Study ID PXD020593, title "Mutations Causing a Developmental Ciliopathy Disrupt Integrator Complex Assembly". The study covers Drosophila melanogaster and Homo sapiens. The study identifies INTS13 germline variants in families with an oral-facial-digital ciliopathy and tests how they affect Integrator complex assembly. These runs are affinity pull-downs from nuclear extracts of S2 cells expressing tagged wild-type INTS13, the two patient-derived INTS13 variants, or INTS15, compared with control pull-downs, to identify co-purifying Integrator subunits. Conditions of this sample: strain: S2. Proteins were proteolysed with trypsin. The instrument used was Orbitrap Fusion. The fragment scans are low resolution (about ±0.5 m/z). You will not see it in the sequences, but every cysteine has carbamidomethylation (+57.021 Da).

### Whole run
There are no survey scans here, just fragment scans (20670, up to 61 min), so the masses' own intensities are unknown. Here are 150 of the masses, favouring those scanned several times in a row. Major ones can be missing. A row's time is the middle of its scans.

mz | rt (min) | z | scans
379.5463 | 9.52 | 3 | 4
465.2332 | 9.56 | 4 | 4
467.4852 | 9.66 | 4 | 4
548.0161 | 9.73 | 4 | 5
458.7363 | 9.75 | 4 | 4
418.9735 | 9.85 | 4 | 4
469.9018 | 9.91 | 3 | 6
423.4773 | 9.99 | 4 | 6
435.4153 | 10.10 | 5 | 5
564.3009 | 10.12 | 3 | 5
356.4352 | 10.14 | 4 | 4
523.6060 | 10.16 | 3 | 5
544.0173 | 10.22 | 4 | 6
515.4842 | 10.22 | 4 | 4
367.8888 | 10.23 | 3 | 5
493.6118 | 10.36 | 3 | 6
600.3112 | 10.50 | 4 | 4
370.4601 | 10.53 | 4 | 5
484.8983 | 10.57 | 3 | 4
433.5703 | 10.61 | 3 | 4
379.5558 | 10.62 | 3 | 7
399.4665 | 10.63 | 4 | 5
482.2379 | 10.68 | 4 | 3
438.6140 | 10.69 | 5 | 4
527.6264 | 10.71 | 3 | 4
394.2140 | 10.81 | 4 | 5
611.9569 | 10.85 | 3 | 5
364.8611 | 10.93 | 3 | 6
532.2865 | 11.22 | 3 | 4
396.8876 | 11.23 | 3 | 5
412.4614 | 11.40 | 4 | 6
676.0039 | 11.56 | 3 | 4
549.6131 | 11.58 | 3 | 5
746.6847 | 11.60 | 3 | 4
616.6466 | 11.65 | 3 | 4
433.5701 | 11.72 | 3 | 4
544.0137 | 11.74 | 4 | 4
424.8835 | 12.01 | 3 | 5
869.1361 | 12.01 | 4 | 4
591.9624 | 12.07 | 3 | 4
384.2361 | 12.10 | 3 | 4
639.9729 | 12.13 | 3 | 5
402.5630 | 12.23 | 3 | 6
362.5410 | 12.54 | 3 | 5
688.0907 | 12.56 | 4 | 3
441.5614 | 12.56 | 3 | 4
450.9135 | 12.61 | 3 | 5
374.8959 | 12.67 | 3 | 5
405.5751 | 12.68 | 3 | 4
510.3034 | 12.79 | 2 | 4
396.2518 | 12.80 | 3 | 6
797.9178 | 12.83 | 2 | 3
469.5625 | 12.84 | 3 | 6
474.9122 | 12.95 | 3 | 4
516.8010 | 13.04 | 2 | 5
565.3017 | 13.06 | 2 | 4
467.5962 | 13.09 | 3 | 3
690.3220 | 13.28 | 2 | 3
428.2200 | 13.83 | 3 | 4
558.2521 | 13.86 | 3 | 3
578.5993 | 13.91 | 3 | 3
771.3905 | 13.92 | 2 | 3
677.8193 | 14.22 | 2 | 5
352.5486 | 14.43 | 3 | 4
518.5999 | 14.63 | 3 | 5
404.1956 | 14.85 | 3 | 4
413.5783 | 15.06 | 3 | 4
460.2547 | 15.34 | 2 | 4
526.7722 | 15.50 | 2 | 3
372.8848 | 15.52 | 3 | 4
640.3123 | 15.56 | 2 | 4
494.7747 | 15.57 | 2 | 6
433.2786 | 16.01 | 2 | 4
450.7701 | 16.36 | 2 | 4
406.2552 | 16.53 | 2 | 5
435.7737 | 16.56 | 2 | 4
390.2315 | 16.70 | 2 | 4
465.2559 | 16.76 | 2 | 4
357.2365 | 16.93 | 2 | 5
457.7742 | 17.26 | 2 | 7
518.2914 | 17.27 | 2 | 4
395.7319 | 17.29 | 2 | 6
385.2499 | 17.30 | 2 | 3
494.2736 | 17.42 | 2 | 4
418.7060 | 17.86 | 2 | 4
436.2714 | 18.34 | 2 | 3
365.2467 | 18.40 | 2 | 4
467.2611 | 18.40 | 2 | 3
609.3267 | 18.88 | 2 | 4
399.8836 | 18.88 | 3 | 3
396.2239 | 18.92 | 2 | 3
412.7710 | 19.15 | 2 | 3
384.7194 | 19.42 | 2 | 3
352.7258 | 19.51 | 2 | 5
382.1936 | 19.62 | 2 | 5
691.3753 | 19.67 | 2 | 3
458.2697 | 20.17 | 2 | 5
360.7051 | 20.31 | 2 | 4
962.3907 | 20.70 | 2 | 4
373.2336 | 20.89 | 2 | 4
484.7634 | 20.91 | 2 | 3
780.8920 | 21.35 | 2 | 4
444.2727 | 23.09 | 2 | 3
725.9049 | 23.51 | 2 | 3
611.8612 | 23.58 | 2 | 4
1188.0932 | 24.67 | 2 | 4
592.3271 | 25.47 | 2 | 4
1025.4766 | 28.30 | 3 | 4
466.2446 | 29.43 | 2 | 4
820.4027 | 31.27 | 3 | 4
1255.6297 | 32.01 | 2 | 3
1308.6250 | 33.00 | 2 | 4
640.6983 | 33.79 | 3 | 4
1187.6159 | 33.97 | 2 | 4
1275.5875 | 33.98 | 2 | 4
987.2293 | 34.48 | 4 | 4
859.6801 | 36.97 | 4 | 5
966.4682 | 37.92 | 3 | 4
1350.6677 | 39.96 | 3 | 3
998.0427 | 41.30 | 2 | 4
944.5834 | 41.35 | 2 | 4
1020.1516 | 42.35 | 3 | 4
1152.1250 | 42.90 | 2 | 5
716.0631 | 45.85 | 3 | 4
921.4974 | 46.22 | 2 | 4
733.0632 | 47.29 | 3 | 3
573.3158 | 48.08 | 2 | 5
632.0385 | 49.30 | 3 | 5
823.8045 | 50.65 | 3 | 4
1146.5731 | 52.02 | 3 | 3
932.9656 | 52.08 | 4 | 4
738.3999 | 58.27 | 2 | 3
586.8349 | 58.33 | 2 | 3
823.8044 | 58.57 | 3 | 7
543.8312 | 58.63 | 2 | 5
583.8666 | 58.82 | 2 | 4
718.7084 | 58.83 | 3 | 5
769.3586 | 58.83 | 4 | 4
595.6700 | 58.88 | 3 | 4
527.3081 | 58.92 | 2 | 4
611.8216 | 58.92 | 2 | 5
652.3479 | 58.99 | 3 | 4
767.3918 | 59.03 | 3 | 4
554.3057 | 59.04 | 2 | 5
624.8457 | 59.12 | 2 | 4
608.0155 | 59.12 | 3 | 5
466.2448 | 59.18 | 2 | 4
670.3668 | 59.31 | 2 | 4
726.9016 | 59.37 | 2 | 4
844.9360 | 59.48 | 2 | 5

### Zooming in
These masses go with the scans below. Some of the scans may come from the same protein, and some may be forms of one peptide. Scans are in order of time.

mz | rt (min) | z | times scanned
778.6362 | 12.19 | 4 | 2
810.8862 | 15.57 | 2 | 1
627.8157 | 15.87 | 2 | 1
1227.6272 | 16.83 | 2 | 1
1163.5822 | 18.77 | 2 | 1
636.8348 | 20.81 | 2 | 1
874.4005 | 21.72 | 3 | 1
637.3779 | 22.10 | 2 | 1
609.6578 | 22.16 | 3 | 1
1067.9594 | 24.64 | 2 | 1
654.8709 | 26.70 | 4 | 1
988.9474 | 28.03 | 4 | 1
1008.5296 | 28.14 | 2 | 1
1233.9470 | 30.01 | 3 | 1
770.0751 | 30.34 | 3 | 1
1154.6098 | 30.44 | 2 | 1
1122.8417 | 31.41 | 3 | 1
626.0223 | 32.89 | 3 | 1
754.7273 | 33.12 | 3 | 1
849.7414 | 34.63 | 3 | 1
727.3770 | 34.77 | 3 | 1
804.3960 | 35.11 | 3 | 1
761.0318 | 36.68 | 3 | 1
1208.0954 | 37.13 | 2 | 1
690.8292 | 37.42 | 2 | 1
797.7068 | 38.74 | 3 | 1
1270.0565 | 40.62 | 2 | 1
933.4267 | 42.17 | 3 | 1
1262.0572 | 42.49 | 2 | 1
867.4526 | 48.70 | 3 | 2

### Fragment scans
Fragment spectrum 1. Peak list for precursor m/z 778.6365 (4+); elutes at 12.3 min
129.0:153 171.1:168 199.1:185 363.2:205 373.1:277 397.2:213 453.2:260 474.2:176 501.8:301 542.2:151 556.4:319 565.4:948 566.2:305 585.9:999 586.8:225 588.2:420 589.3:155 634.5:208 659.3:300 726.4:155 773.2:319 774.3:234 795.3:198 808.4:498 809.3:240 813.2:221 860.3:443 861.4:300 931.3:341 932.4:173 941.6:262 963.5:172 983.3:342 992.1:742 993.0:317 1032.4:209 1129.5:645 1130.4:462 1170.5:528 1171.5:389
Peaks accounted for: 373.1 = y3 | 474.2 = y4 | 588.2 = y5 | 659.3 = y6 | 860.3 = y8 | 931.3 = y9 | 1032.4 = y10 | 1129.5 = y11 | 565.4 = y11(2+) | 171.1 = b3(2+) | 808.4 = b7 | 453.2 = b8(2+) | 501.8 = b9(2+) | 1170.5 = b11 | 585.9 = b11(2+) | 634.5 = b12(2+) | 726.4 = b14(2+) | 542.2 = b16(3+) | 941.6 = b20(2+) | 992.1 = b21(2+) | 773.2 = y7 or y17(2+) | 589.3 = y5 iso1 | 809.3 = b7 iso1 | 861.4 = y8 iso1 | 932.4 = y9 iso1 | 1130.4 = y11 iso1 | 1171.5 = b11 iso1
Leading candidate: NKPRPSQPPPAPPSN(+0.98)GSGGGTPTASNANTPTR
Match probability: 0.85
Alternatives: another sequence or form 0.15
Protein: Wiskott-Aldrich syndrome protein family member (SCAR, F2FB81)

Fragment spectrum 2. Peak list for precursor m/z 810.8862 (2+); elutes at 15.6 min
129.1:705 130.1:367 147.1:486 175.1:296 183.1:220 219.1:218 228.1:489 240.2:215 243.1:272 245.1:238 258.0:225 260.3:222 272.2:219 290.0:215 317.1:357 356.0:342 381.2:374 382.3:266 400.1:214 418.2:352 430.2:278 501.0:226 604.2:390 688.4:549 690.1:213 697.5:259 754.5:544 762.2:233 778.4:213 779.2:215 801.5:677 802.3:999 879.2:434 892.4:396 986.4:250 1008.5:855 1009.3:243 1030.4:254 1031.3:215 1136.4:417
Peaks accounted for: 147.1 = y1 | 260.3 = y2 | 317.1 = y3 | 418.2 = y4 | 604.2 = y5 | 879.2 = y7 | 1008.5 = y8 | 1136.4 = y9 | 697.5 = y11(2+) | 754.5 = y12(2+) | 228.1 = b2 | 356.0 = b3 | 129.1 = y1-H2O | 243.1 = y2-NH3 | 400.1 = y4-H2O | 801.5 = prec-H2O(2+) | 1009.3 = y8 iso1
Leading candidate: LNQEKECDWTGLK
Match probability: 0.99
Protein: WD repeat-containing protein 82 (Wdr82, Q9VLN1)

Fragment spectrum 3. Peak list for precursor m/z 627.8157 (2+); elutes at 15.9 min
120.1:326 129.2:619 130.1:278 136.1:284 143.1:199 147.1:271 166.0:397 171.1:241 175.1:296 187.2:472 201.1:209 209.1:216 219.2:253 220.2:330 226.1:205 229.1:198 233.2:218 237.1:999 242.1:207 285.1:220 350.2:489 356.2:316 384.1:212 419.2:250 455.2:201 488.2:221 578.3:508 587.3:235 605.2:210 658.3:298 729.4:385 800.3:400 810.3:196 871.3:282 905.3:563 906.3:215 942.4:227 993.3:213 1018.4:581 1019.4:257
Peaks accounted for: 147.1 = y1 | 419.2 = y4 | 605.2 = y6 | 905.3 = y8 | 1018.4 = y9 | 578.3 = y10(2+) | 237.1 = b2 | 350.2 = b3 | 587.3 = y6-H2O | 219.2 = b2-H2O | 209.1 = a2 | 906.3 = y8 iso1 | 1019.4 = y9 iso1
Leading candidate: VHIWNADTGNK
Match probability: 0.99
Protein: WD repeat-containing protein 82 (Wdr82, Q9VLN1)

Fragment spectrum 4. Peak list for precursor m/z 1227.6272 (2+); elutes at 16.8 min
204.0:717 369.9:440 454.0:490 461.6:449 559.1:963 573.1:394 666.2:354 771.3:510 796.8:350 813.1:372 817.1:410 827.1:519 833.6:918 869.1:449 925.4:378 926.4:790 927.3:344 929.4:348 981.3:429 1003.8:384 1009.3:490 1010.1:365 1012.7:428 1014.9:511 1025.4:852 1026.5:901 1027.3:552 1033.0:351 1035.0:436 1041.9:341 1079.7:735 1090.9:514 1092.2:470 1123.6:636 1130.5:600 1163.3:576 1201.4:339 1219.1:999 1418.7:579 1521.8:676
Peaks accounted for: 559.1 = y5 | 833.6 = y15(2+) | 926.4 = b8 | 927.3 = b8 iso1
Leading candidate: KYGVDLIHFTHANNTAIHSSTK
Match probability: 0.50
Alternatives: LERATNIEVLSNTFQFTNEAR via the M+1 peak 0.10; another sequence or form 0.40
Protein: WD repeat-containing protein 82 (Wdr82, Q9VLN1), if the peptide is right

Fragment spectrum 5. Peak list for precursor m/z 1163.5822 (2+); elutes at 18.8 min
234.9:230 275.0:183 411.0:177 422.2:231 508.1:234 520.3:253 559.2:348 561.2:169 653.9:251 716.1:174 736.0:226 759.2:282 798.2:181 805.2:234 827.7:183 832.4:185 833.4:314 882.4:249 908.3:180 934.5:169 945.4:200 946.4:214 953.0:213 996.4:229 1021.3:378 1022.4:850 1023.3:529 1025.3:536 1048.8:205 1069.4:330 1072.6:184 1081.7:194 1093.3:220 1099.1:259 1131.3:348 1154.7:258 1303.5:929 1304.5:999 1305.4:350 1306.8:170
Peaks accounted for: 422.2 = y4 | 559.2 = y5 | 1072.6 = y10 | 833.4 = y15(2+) | 946.4 = y17(2+) | 798.2 = b7 | 945.4 = b8 | 953.0 = b17(2+) | 520.3 = a5 | 1154.7 = prec-H2O(2+)
Leading candidate: YGVDLIHFTHANNTAIHSSTK
Match probability: 0.99
Protein: WD repeat-containing protein 82 (Wdr82, Q9VLN1)

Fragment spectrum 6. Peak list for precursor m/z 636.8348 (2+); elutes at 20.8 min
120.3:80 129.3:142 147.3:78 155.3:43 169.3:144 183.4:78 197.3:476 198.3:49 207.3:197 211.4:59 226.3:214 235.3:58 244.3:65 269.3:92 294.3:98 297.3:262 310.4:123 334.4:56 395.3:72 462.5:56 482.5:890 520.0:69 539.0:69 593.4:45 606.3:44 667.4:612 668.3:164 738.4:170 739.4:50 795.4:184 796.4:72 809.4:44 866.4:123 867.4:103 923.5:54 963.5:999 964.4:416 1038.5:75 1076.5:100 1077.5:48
Peaks accounted for: 147.3 = y1 | 294.3 = y2 | 395.3 = y3 | 738.4 = y6 | 795.4 = y7 | 923.5 = y8 | 462.5 = y8(2+) | 1038.5 = y9 | 520.0 = y9(2+) | 593.4 = y10(2+) | 235.3 = b2 | 207.3 = a2 | 120.3 = imm(F) | 739.4 = y6 iso1 | 796.4 = y7 iso1
Leading candidate: SFDKGPFVTFK
Match probability: 0.90
Protein: WD repeat-containing protein 82 (Wdr82, Q9VLN1)

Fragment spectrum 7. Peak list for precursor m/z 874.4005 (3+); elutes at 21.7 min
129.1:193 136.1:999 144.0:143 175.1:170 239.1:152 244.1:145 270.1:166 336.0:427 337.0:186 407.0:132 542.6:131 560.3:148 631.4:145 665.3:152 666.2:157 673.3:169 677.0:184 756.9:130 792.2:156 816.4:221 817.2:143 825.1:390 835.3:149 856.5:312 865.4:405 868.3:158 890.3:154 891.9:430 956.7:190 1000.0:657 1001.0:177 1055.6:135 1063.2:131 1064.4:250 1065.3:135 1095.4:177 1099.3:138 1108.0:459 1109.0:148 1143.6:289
Peaks accounted for: 560.3 = y5 | 673.3 = y6 | 1095.4 = y10 | 677.0 = y12(2+) | 792.2 = y14(2+) | 856.5 = y15(2+) | 891.9 = y16(2+) | 956.7 = y17(2+) | 1000.0 = y18(2+) | 1064.4 = y19(2+) | 1108.0 = y20(2+) | 1143.6 = y21(2+) | 336.0 = b3 | 407.0 = b4 | 129.1 = y1-H2O | 1055.6 = y19-H2O(2+) | 868.3 = prec-H2O(3+) | 136.1 = imm(Y)
Leading candidate: DGYASESEAEDDEQSHVVLAQTLK
Match probability: 0.99
Protein: Protein Peter pan (ppan, Q9VDE5)

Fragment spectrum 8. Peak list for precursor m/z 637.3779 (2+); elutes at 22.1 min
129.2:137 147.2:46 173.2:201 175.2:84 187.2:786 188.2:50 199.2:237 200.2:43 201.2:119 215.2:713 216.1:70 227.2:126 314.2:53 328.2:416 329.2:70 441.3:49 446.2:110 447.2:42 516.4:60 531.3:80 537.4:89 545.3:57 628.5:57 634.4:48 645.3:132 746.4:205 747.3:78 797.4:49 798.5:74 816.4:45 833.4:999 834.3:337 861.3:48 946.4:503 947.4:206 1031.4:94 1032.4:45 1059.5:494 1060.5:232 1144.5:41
Peaks accounted for: 175.2 = y1 | 531.3 = y5 | 645.3 = y6 | 746.4 = y7 | 833.4 = y8 | 946.4 = y9 | 1059.5 = y10 | 215.2 = b2 | 328.2 = b3 | 441.3 = b4 | 314.2 = y6-H2O(2+) | 816.4 = y8-NH3 | 187.2 = a2 | 747.3 = y7 iso1 | 834.3 = y8 iso1 | 947.4 = y9 iso1 | 1060.5 = y10 iso1
Leading candidate: TILISTNGSVIR
Match probability: 0.99
Protein: WD repeat-containing protein 82 (Wdr82, Q9VLN1)

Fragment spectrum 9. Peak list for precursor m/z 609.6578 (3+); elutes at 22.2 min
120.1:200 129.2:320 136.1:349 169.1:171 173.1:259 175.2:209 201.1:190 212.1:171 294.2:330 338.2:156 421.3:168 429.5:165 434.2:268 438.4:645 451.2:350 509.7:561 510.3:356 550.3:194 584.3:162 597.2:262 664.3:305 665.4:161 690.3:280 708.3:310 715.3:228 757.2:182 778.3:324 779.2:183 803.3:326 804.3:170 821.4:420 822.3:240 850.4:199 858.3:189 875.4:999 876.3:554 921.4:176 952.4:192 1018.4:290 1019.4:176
Peaks accounted for: 175.2 = y1 | 338.2 = y2 | 451.2 = y3 | 550.3 = y4 | 664.3 = y5 | 778.3 = y6 | 875.4 = y7 | 438.4 = y7(2+) | 421.3 = b4 | 708.3 = b7 | 821.4 = b8 | 952.4 = b9 | 434.2 = y3-NH3 | 858.3 = y7-NH3 | 690.3 = b7-H2O | 803.3 = b8-H2O | 136.1 = imm(Y) | 665.4 = y5 iso1 | 779.2 = y6 iso1 | 804.3 = b8-H2O iso1 | 822.3 = b8 iso1 | 876.3 = y7 iso1
Leading candidate: ALVHGETLMPNNVIYR
Match probability: 0.99
Protein: Wiskott-Aldrich syndrome protein family member (SCAR, F2FB81)

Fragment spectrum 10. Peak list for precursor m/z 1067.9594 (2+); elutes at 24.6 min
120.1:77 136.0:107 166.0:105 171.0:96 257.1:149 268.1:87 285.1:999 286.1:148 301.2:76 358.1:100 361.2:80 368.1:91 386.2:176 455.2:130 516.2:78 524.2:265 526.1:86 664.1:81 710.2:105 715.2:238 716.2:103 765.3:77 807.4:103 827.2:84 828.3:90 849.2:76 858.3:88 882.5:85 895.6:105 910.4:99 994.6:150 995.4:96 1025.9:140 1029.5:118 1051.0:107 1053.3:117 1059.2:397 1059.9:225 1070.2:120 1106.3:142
Peaks accounted for: 361.2 = y3 | 524.2 = y4 | 710.2 = y6 | 910.4 = y8 | 994.6 = y18(2+) | 285.1 = b2 | 386.2 = b3 | 368.1 = b3-H2O | 455.2 = b4-H2O | 526.1 = b5-H2O | 257.1 = a2 | 358.1 = a3 | 516.2 = a5 | 1059.2 = prec-H2O(2+) | 136.0 = imm(Y)
Leading candidate: FHTSASGDDFCSLADYVSR
Match probability: 0.90
Protein: Heat shock protein 83 (Hsp83, P02828)

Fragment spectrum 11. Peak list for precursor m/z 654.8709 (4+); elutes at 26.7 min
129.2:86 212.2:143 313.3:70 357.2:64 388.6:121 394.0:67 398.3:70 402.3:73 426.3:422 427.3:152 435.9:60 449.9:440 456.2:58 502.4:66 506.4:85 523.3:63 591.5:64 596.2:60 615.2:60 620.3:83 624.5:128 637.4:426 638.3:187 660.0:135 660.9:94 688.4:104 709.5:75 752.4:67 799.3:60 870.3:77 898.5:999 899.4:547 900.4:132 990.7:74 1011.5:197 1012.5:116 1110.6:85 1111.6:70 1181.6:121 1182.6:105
Peaks accounted for: 388.6 = y3 | 502.4 = y4 | 688.4 = y6 | 898.5 = y8 | 449.9 = y8(2+) | 1011.5 = y9 | 1110.6 = y10 | 1181.6 = y11 | 591.5 = y11(2+) | 990.7 = y19(2+) | 313.3 = b3 | 426.3 = b4 | 523.3 = b5 | 637.4 = b6 | 620.3 = b6-NH3 | 624.5 = b12-H2O(2+) | 660.0 = b13-H2O(2+) | 709.5 = b14-H2O(2+) | 398.3 = a4 | 129.2 = y1-H2O or y2-H2O(2+) | 506.4 = y9(2+) or b5-NH3 | 427.3 = b4 iso1 | 638.3 = b6 iso1 | 899.4 = y8 iso1 | 1012.5 = y9 iso1 | 1111.6 = y10 iso1 | 1182.6 = y11 iso1
Leading candidate: KALIPNPSAEEDAVAVIPLADNLKK
Match probability: 0.99
Protein: SD13619p (blanks, Q8MRY4)

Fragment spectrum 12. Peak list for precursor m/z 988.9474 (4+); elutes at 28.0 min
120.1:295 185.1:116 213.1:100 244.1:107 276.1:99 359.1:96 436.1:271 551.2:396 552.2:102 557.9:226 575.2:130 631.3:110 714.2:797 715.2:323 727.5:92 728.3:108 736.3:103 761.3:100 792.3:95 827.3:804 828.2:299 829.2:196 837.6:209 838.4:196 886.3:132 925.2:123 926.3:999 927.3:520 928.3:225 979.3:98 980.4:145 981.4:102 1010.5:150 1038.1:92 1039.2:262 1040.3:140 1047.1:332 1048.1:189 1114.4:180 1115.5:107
Peaks accounted for: 276.1 = y2 | 436.1 = y3 | 551.2 = y4 | 714.2 = y5 | 827.3 = y6 | 926.3 = y7 | 244.1 = b2 | 886.3 = b8 | 1114.4 = b10 | 557.9 = b10(2+) | 631.3 = b11(2+) | 1047.1 = b19(2+) | 727.5 = b20(3+) | 1038.1 = b19-H2O(2+) | 120.1 = imm(F) | 552.2 = y4 iso1 | 715.2 = y5 iso1 | 828.2 = y6 iso1 | 927.3 = y7 iso1 | 1115.5 = b10 iso1
Leading candidate: ENTDKINAIDFAPNGEHLISCSEDDQIVIYDCEK
Match probability: 0.90
Protein: WD repeat-containing protein 82 (Wdr82, Q9VLN1)

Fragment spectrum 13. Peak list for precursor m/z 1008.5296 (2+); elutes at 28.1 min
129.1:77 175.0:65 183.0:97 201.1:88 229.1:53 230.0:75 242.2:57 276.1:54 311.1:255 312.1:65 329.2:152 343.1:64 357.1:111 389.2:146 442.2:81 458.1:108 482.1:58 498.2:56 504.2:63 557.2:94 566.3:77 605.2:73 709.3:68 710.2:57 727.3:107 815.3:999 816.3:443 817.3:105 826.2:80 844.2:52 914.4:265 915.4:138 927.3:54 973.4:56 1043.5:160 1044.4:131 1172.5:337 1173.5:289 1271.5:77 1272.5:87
Peaks accounted for: 175.0 = y1 | 276.1 = y2 | 389.2 = y3 | 504.2 = y4 | 605.2 = y5 | 815.3 = y7 | 914.4 = y8 | 1043.5 = y9 | 1172.5 = y10 | 1271.5 = y11 | 201.1 = b2 | 329.2 = b3 | 442.2 = b4 | 557.2 = b5 | 973.4 = b9 | 183.0 = b2-H2O | 311.1 = b3-H2O | 727.3 = b7-H2O | 826.2 = b8-H2O | 816.3 = y7 iso1 | 915.4 = y8 iso1 | 1044.4 = y9 iso1 | 1173.5 = y10 iso1
Leading candidate: VTQLDSTVEEVPLTDITR
Match probability: 0.99
Protein: Wiskott-Aldrich syndrome protein family member (SCAR, F2FB81)

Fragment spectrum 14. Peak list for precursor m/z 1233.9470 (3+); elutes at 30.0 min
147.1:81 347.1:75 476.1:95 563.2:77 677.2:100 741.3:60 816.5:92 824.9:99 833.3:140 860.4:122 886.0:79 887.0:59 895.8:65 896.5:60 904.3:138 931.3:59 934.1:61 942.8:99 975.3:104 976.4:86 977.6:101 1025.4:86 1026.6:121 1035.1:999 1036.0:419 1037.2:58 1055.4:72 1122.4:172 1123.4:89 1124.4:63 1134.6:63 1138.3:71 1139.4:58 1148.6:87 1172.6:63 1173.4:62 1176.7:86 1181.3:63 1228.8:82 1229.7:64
Peaks accounted for: 147.1 = y1 | 347.1 = y3 | 476.1 = y4 | 563.2 = y5 | 677.2 = y6 | 833.3 = y8 | 904.3 = y9 | 975.3 = y10 | 1122.4 = y11 | 1026.6 = y20(2+) | 1134.6 = y32(3+) | 1172.6 = y33(3+) | 1025.4 = b9 | 1138.3 = b10 | 824.9 = b15(2+) | 895.8 = b17(2+) | 977.6 = b18(2+) | 1035.1 = b19(2+) | 1176.7 = b22(2+) | 816.5 = y16(2+) or b23-H2O(3+) | 860.4 = b16(2+) or b24(3+) | 1123.4 = y11 iso1 | 1139.4 = b10 iso1
Leading candidate: SPNCQGLMHLSGRPIAAYDPEGLIFAAGVNSESIK
Match probability: 0.99
Protein: WD repeat-containing protein 82 (Wdr82, Q9VLN1)

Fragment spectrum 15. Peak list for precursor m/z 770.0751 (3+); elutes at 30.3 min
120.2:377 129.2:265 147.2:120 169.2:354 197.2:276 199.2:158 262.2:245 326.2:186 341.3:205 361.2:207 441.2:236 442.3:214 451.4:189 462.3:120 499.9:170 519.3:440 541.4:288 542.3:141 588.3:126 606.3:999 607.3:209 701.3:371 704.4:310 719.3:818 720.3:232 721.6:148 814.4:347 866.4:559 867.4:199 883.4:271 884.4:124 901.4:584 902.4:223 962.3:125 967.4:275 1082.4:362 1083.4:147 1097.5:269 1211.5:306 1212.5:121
Peaks accounted for: 147.2 = y1 | 462.3 = y4 | 519.3 = y5 | 606.3 = y6 | 719.3 = y7 | 866.4 = y8 | 967.4 = y9 | 1082.4 = y10 | 1211.5 = y11 | 704.4 = y13(2+) | 341.3 = b3 | 541.4 = b5 | 701.3 = b6 | 814.4 = b7 | 901.4 = b8 | 451.4 = b8(2+) | 499.9 = b9(2+) | 1097.5 = b10 | 588.3 = y6-H2O | 883.4 = b8-H2O | 262.2 = y2 or b5-H2O(2+) | 120.2 = imm(F) | 607.3 = y6 iso1 | 720.3 = y7 iso1 | 867.4 = y8 iso1 | 902.4 = b8 iso1 | 1083.4 = y10 iso1 | 1212.5 = y11 iso1
Leading candidate: KVISLCISPVEDTFLSGSLDK
Match probability: 0.99
Protein: WD repeat-containing protein 82 (Wdr82, Q9VLN1)

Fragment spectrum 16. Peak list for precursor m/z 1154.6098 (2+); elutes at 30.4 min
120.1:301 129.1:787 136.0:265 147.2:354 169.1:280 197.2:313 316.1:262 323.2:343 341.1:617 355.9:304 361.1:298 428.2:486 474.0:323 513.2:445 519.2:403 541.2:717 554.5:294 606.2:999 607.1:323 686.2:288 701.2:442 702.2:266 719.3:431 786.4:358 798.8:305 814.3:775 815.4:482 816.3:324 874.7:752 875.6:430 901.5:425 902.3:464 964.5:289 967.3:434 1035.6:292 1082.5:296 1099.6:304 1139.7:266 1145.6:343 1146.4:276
Same neutral mass as scan 15, at another charge and at about the same time. The peaks in common include scan 15's b7, b8, y1, y5, y6, y7, y9 and y10.
Peaks accounted for: 147.2 = y1 | 519.2 = y5 | 606.2 = y6 | 719.3 = y7 | 967.3 = y9 | 1082.5 = y10 | 341.1 = b3 | 428.2 = b4 | 541.2 = b5 | 701.2 = b6 | 814.3 = b7 | 901.5 = b8 | 323.2 = b3-H2O | 513.2 = a5 | 1145.6 = prec-H2O(2+) | 120.1 = imm(F) | 607.1 = y6 iso1 | 815.4 = b7 iso1
Leading candidate: KVISLCISPVEDTFLSGSLDK
Match probability: 0.99
Protein: WD repeat-containing protein 82 (Wdr82, Q9VLN1)

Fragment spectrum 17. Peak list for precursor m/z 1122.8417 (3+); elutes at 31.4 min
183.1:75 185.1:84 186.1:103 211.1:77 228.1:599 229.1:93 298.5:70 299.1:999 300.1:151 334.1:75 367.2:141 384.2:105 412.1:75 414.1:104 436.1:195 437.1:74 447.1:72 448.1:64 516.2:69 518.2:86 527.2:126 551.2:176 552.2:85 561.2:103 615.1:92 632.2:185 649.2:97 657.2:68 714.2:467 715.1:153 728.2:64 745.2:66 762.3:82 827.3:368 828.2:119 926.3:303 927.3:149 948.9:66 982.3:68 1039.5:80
Against scan 12, the neutral mass is about 586.26 Da lighter. Recurring here: that scan's y3, y4, y5, y6 and y7.
Peaks accounted for: 436.1 = y3 | 551.2 = y4 | 714.2 = y5 | 827.3 = y6 | 414.1 = y6(2+) | 926.3 = y7 | 1039.5 = y8 | 228.1 = b2 | 299.1 = b3 | 412.1 = b4 | 527.2 = b5 | 745.2 = b7 | 211.1 = b2-NH3 | 657.2 = b6-NH3 | 384.2 = a4 | 437.1 = y3 iso1 | 552.2 = y4 iso1 | 715.1 = y5 iso1 | 828.2 = y6 iso1 | 927.3 = y7 iso1
Leading candidate: INAIDFAPN(+0.98)GEHLISCSEDDQIVIYDCEK
Match probability: 0.60
Alternatives: another sequence or form 0.40
Protein: WD repeat-containing protein 82 (Wdr82, Q9VLN1), if the peptide is right

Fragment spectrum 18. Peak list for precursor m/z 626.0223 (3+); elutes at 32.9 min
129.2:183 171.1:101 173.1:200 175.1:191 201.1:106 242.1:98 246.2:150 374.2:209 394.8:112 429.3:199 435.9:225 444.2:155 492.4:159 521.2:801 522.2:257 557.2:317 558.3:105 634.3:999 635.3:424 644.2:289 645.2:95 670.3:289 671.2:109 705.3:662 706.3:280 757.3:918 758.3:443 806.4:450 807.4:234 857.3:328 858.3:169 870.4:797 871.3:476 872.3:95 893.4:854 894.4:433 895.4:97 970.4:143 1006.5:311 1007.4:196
Peaks accounted for: 175.1 = y1 | 246.2 = y2 | 374.2 = y3 | 521.2 = y4 | 634.3 = y5 | 705.3 = y6 | 806.4 = y7 | 893.4 = y8 | 1006.5 = y9 | 201.1 = b2 | 444.2 = b4 | 644.2 = b6 | 757.3 = b7 | 870.4 = b8 | 435.9 = b8(2+) | 492.4 = b9(2+) | 173.1 = a2 | 522.2 = y4 iso1 | 635.3 = y5 iso1 | 645.2 = b6 iso1 | 706.3 = y6 iso1 | 758.3 = b7 iso1 | 807.4 = y7 iso1 | 871.3 = b8 iso1 | 894.4 = y8 iso1 | 1007.4 = y9 iso1
Leading candidate: SLKDAELILSTAIFQAR
Match probability: 0.99
Protein: Mediator of RNA polymerase II transcription subunit 4 (MED4, Q9VS38)

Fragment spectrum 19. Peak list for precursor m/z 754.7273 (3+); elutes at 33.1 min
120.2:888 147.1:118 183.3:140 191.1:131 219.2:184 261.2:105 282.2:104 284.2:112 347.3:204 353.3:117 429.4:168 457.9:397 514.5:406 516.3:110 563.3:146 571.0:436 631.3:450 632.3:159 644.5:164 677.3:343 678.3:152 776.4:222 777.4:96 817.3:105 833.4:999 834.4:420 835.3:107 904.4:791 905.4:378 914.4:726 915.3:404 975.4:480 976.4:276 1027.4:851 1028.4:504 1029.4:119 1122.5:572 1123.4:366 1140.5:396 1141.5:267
Against scan 14, this peptide measures about 1437.66 Da lighter. Recurring here: that scan's y1, y3, y5, y6, y8, y9, y10 and y11.
Peaks accounted for: 147.1 = y1 | 347.3 = y3 | 563.3 = y5 | 677.3 = y6 | 776.4 = y7 | 833.4 = y8 | 904.4 = y9 | 975.4 = y10 | 1122.5 = y11 | 353.3 = b4 | 516.3 = b5 | 631.3 = b6 | 429.4 = b8(2+) | 914.4 = b9 | 1027.4 = b10 | 1140.5 = b11 | 571.0 = b11(2+) | 644.5 = b12(2+) | 282.2 = y5(2+) or b3 | 120.2 = imm(F) | 632.3 = b6 iso1 | 678.3 = y6 iso1 | 777.4 = y7 iso1 | 834.4 = y8 iso1 | 905.4 = y9 iso1 | 915.3 = b9 iso1 | 976.4 = y10 iso1 | 1028.4 = b10 iso1 | 1123.4 = y11 iso1 | 1141.5 = b11 iso1
Leading candidate: PIAAYDPEGLIFAAGVNSESIK
Match probability: 0.99
Protein: WD repeat-containing protein 82 (Wdr82, Q9VLN1)

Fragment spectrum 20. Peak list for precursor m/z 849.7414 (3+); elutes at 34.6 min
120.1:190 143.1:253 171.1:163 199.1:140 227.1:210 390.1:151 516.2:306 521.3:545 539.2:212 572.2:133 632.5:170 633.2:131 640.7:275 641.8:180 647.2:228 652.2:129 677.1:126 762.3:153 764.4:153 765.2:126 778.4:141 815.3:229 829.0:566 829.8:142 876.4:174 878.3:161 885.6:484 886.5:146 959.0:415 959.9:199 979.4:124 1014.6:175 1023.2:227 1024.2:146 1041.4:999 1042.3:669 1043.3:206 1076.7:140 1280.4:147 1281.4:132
Peaks accounted for: 539.2 = y4 | 652.2 = y5 | 815.3 = y6 | 1041.4 = y8 | 516.2 = b4 | 647.2 = b5 | 762.3 = b6 | 876.4 = b7 | 1280.4 = b10 | 640.7 = b10(2+) | 521.3 = y8(2+) or y4-H2O | 120.1 = imm(F) | 1042.3 = y8 iso1 | 1281.4 = b10 iso1
Leading candidate: RVFIMDNCEDLIPEYLNFMK
Match probability: 0.90
Protein: Heat shock protein 83 (Hsp83, P02828)

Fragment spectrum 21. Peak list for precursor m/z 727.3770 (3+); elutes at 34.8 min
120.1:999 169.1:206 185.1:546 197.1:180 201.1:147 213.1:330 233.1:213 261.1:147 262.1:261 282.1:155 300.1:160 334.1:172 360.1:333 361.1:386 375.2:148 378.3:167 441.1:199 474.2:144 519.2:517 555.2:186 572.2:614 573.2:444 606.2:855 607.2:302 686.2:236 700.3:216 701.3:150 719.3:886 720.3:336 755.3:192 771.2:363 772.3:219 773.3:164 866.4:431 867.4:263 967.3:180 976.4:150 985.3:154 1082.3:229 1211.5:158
Relative to scan 15, the neutral mass is about 128.09 Da lighter. The peaks in common include scan 15's y5, y6, y7, y8, y9, y10 and y11. Shifted by that mass: scan 15's b3 to 213.1 (b2 here), b7 to 686.2 (b6 here).
Peaks accounted for: 262.1 = y2 | 375.2 = y3 | 519.2 = y5 | 606.2 = y6 | 719.3 = y7 | 360.1 = y7(2+) | 866.4 = y8 | 967.3 = y9 | 1082.3 = y10 | 1211.5 = y11 | 213.1 = b2 | 300.1 = b3 | 686.2 = b6 | 282.1 = b3-H2O | 555.2 = b5-H2O | 755.3 = b7-H2O | 185.1 = a2 | 120.1 = imm(F) | 607.2 = y6 iso1 | 720.3 = y7 iso1 | 867.4 = y8 iso1
Leading candidate: VISLCISPVEDTFLSGSLDK
Match probability: 0.99
Protein: WD repeat-containing protein 82 (Wdr82, Q9VLN1)

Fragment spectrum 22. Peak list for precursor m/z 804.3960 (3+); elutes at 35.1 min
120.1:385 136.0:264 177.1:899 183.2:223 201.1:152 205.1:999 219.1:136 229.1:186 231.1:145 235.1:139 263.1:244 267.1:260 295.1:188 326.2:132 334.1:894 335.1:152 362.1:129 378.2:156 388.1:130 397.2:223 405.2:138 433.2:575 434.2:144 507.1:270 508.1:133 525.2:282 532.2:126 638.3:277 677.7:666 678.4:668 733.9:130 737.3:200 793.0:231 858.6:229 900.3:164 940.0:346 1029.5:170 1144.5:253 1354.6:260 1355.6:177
Peaks accounted for: 397.2 = y3 | 525.2 = y4 | 263.1 = y4(2+) | 638.3 = y5 | 737.3 = y6 | 900.3 = y7 | 1029.5 = y8 | 1144.5 = y9 | 1354.6 = y11 | 677.7 = y11(2+) | 793.0 = y13(2+) | 858.6 = y14(2+) | 940.0 = y15(2+) | 205.1 = b2 | 334.1 = b3 | 433.2 = b4 | 532.2 = b5 | 177.1 = a2 | 405.2 = a4 | 733.9 = y12-NH3(2+) or y12-H2O(2+) | 120.1 = imm(F) | 136.0 = imm(Y) | 434.2 = b4 iso1 | 1355.6 = y11 iso1
Leading candidate: GFEVVYMTEPIDEYVIQHLK via the M+1 peak
Match probability: 0.80
Alternatives: another sequence or form 0.20
Protein: Heat shock protein 83 (Hsp83, P02828), if the peptide is right

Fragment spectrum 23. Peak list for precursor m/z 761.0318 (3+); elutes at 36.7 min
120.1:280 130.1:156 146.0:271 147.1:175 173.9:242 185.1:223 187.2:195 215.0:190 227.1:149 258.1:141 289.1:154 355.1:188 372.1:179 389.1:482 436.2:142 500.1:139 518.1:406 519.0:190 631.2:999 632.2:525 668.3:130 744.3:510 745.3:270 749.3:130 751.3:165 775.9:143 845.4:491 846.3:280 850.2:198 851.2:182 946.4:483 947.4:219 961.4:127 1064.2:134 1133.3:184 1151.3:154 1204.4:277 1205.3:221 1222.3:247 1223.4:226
Peaks accounted for: 389.1 = y3 | 518.1 = y4 | 631.2 = y5 | 744.3 = y6 | 845.4 = y7 | 946.4 = y8 | 173.9 = b1 | 289.1 = b2 | 436.2 = b3 | 850.2 = b6 | 1151.3 = b9 | 1222.3 = b10 | 668.3 = b11(2+) | 258.1 = y2-NH3 | 372.1 = y3-NH3 | 500.1 = y4-H2O | 775.9 = y14-H2O(2+) | 1133.3 = b9-H2O | 1204.4 = b10-H2O | 146.0 = a1 | 120.1 = imm(F) | 519.0 = y4 iso1 | 632.2 = y5 iso1 | 745.3 = y6 iso1 | 846.3 = y7 iso1 | 947.4 = y8 iso1 | 1205.3 = b10-H2O iso1 | 1223.4 = b10 iso1
Leading candidate: (+42.01)-MDFNYHVDSALTTLLENQK
Match probability: 0.99
Protein: E3 SUMO-protein ligase NSE2 (cerv, Q9VXT3)

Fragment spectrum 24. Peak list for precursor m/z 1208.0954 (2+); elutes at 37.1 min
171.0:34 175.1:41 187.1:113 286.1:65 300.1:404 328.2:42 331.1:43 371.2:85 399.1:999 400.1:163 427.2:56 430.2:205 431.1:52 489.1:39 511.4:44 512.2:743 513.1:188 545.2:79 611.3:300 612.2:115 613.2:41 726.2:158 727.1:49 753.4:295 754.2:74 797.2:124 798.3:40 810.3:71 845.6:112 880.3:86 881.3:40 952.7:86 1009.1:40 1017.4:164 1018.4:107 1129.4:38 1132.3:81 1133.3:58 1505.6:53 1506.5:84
Peaks accounted for: 175.1 = y1 | 331.1 = y3 | 430.2 = y4 | 545.2 = y5 | 880.3 = y8 | 1017.4 = y9 | 1132.3 = y10 | 1505.6 = y13 | 753.4 = y13(2+) | 810.3 = y14(2+) | 845.6 = y15(2+) | 952.7 = y17(2+) | 1009.1 = y18(2+) | 171.0 = b2 | 300.1 = b3 | 399.1 = b4 | 512.2 = b5 | 611.3 = b6 | 726.2 = b7 | 797.2 = b8 | 371.2 = a4 | 400.1 = b4 iso1 | 431.1 = y4 iso1 | 513.1 = b5 iso1 | 612.2 = b6 iso1 | 727.1 = b7 iso1 | 798.3 = b8 iso1 | 881.3 = y8 iso1 | 1018.4 = y9 iso1 | 1133.3 = y10 iso1
Leading candidate: (+42.01)-AGEVIVDALPYIDHGYDDVGVR
Match probability: 0.99
Protein: Pre-mRNA-splicing factor SPF27 (BCAS2, Q9VAY6)

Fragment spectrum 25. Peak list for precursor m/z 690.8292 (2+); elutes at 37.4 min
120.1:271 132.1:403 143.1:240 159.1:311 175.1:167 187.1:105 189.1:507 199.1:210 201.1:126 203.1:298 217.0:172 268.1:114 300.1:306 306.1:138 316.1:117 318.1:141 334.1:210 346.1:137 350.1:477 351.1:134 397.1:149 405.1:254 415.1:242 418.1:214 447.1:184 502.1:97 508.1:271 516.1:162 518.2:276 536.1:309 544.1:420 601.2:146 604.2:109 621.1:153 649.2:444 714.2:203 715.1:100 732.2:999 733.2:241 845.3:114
Peaks accounted for: 132.1 = y1 | 189.1 = y2 | 318.1 = y3 | 447.1 = y4 | 732.2 = y7 | 845.3 = y8 | 203.1 = b2 | 350.1 = b3 | 536.1 = b4 | 649.2 = b5 | 300.1 = y3-H2O | 516.1 = y5-H2O | 518.2 = b4-H2O | 175.1 = a2 | 508.1 = a4 | 621.1 = a5 | 120.1 = imm(F) | 159.1 = imm(W) | 351.1 = b3 iso1 | 733.2 = y7 iso1
Leading candidate: MAFWLPTSEEGL
Match probability: 0.99
Protein: WD repeat-containing protein 82 (Wdr82, Q9VLN1)

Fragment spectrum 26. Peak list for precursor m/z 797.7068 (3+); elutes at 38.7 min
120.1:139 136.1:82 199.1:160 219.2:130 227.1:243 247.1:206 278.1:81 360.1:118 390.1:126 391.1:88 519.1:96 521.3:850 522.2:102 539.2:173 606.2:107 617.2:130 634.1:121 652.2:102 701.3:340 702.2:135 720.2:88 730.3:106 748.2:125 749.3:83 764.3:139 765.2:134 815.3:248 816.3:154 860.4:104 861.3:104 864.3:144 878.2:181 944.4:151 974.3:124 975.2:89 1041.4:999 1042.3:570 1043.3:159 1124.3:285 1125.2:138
Compared with scan 20, this peptide measures about 156.10 Da lighter. The peaks in common include scan 20's y4, y5, y6 and y8. Moved by the same mass: scan 20's b4 to 360.1 (b3 here), b6 to 606.2 (b5 here), b7 to 720.2 (b6 here), b10 to 1124.3 (b9 here).
Peaks accounted for: 278.1 = y2 | 539.2 = y4 | 652.2 = y5 | 815.3 = y6 | 944.4 = y7 | 1041.4 = y8 | 521.3 = y8(2+) | 247.1 = b2 | 360.1 = b3 | 606.2 = b5 | 720.2 = b6 | 1124.3 = b9 | 861.3 = b14-H2O(2+) | 120.1 = imm(F) | 136.1 = imm(Y) | 816.3 = y6 iso1 | 1042.3 = y8 iso1 | 1125.2 = b9 iso1
Leading candidate: VFIMDNCEDLIPEYLNFMK
Match probability: 0.99
Protein: Heat shock protein 83 (Hsp83, P02828)

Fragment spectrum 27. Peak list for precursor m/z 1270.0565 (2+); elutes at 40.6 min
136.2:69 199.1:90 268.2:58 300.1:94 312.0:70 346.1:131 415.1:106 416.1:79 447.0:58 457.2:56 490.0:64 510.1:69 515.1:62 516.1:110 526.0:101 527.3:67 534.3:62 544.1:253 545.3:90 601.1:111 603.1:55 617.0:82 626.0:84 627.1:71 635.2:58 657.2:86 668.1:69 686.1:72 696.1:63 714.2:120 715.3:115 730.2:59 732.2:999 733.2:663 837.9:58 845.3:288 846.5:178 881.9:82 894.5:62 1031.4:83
Peaks accounted for: 447.0 = y4 | 534.3 = y5 | 635.2 = y6 | 732.2 = y7 | 845.3 = y8 | 1031.4 = y9 | 626.0 = b5 | 300.1 = y3-H2O | 516.1 = y5-H2O | 714.2 = y7-H2O | 696.1 = b6-NH3 | 527.3 = a4
Leading candidate: YMM(+15.99)LASACTNMAFWLPTSEEGL
Match probability: 0.40
Alternatives: YM(+15.99)MLASACTNMAFWLPTSEEGL 0.30; YMMLASACTNM(+15.99)AFWLPTSEEGL 0.15
Protein: WD repeat-containing protein 82 (Wdr82, Q9VLN1)

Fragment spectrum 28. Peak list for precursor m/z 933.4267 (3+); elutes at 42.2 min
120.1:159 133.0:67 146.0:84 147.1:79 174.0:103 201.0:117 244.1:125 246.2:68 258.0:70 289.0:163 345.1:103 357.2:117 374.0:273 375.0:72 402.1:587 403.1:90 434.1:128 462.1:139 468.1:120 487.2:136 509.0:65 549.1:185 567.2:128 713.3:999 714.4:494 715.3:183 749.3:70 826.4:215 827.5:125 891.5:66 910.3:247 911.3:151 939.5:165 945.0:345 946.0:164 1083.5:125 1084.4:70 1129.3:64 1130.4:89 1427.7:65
Peaks accounted for: 147.1 = y1 | 246.2 = y2 | 487.2 = y4 | 244.1 = y4(2+) | 713.3 = y6 | 826.4 = y7 | 939.5 = y8 | 1427.7 = y13 | 945.0 = y17(2+) | 174.0 = b1 | 289.0 = b2 | 402.1 = b3 | 549.1 = b4 | 910.3 = b7 | 146.0 = a1 | 357.2 = y6(2+) or y3-NH3 | 374.0 = y3 or a3 | 120.1 = imm(F) | 403.1 = b3 iso1 | 827.5 = y7 iso1 | 911.3 = b7 iso1
Leading candidate: (+42.01)-MDIFSNCPGFCPSCGSILPELQVK
Match probability: 0.99
Protein: DNA-directed RNA polymerase subunit (Polr1H, Q9VD81)

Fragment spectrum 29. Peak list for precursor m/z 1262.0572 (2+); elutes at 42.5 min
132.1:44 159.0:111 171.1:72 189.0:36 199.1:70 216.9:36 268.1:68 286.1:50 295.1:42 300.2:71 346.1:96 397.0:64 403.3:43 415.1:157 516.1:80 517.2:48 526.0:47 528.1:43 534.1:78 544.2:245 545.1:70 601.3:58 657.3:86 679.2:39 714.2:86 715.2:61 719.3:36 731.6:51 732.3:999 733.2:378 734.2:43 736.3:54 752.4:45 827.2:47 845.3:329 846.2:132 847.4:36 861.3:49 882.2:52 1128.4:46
Relative to scan 25, this peptide measures about 1142.46 Da heavier. Shared peaks include scan 25's y1, y2, y7 and y8.
Peaks accounted for: 132.1 = y1 | 189.0 = y2 | 534.1 = y5 | 732.3 = y7 | 845.3 = y8 | 295.1 = b2 | 171.1 = y2-H2O | 300.2 = y3-H2O | 516.1 = y5-H2O | 714.2 = y7-H2O | 827.2 = y8-H2O | 679.2 = b6-H2O | 159.0 = imm(W) | 733.2 = y7 iso1 | 846.2 = y8 iso1
Leading candidate: YMMLASACTNMAFWLPTSEEGL
Match probability: 0.90
Protein: WD repeat-containing protein 82 (Wdr82, Q9VLN1)

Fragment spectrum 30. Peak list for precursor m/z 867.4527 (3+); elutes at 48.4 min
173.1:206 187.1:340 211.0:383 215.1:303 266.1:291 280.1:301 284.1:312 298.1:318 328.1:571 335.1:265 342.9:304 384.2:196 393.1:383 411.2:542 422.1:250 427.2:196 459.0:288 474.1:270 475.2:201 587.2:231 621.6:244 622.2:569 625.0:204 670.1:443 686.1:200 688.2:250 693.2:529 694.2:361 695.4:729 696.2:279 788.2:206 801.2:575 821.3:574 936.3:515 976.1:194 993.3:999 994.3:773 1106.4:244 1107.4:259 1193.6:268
Peaks accounted for: no ion series assigned
Leading candidate: no peptide assigned

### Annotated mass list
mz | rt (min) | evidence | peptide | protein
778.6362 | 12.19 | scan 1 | NKPRPSQPPPAPPSN(+0.98)GSGGGTPTASNANTPTR | SCAR
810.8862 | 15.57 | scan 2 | LNQEKECDWTGLK | Wdr82
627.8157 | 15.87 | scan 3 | VHIWNADTGNK | Wdr82
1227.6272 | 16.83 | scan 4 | KYGVDLIHFTHANNTAIHSSTK (only a guess) | Wdr82, if the peptide is right
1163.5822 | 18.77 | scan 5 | YGVDLIHFTHANNTAIHSSTK | Wdr82
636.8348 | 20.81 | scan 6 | SFDKGPFVTFK | Wdr82
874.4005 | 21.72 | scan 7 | DGYASESEAEDDEQSHVVLAQTLK | ppan
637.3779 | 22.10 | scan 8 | TILISTNGSVIR | Wdr82
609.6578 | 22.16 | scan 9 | ALVHGETLMPNNVIYR | SCAR
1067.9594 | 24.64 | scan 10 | FHTSASGDDFCSLADYVSR | Hsp83
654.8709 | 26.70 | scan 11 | KALIPNPSAEEDAVAVIPLADNLKK | blanks
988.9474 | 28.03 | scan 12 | ENTDKINAIDFAPNGEHLISCSEDDQIVIYDCEK | Wdr82
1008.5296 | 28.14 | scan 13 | VTQLDSTVEEVPLTDITR | SCAR
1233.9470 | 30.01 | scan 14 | SPNCQGLMHLSGRPIAAYDPEGLIFAAGVNSESIK | Wdr82
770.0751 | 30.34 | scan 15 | KVISLCISPVEDTFLSGSLDK | Wdr82
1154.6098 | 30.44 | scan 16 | KVISLCISPVEDTFLSGSLDK | Wdr82
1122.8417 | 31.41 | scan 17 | INAIDFAPN(+0.98)GEHLISCSEDDQIVIYDCEK (uncertain) | Wdr82, if the peptide is right
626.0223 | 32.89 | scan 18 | SLKDAELILSTAIFQAR | MED4
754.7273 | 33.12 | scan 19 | PIAAYDPEGLIFAAGVNSESIK | Wdr82
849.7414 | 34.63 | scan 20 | RVFIMDNCEDLIPEYLNFMK | Hsp83
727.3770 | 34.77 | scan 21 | VISLCISPVEDTFLSGSLDK | Wdr82
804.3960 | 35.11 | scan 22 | GFEVVYMTEPIDEYVIQHLK via the M+1 peak (uncertain) | Hsp83, if the peptide is right
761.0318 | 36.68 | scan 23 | (+42.01)-MDFNYHVDSALTTLLENQK | cerv
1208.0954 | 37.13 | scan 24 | (+42.01)-AGEVIVDALPYIDHGYDDVGVR | BCAS2
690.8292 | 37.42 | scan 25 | MAFWLPTSEEGL | Wdr82
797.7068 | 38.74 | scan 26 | VFIMDNCEDLIPEYLNFMK | Hsp83
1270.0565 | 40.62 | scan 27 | YMM(+15.99)LASACTNMAFWLPTSEEGL (site uncertain) | Wdr82
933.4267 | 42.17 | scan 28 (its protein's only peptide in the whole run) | (+42.01)-MDIFSNCPGFCPSCGSILPELQVK | Polr1H (rests on one peptide)
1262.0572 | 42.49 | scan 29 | YMMLASACTNMAFWLPTSEEGL | Wdr82
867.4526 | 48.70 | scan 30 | no label | -

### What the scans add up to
- Scans 1, 9 and 13: 3 peptides of Wiskott-Aldrich syndrome protein family member (SCAR, F2FB81). These scans cover residues 82-99, 220-235 and 406-437 of its 674 residues.
- Scans 2, 3, 5, 6, 8, 12, 14, 15, 16, 19, 21, 25, 27 and 29: 12 peptides of WD repeat-containing protein 82 (Wdr82, Q9VLN1). These scans cover residues 21-54, 66-86, 111-131, 140-174, 180-203, 210-221, 265-275 and 296-317 of its 317 residues. Scans 4 and 17 may belong here too.
- Scans 10, 20 and 26: 3 peptides of Heat shock protein 83 (Hsp83, P02828). These scans cover residues 352-371 and 450-468 of its 717 residues. Scan 22 may belong here too.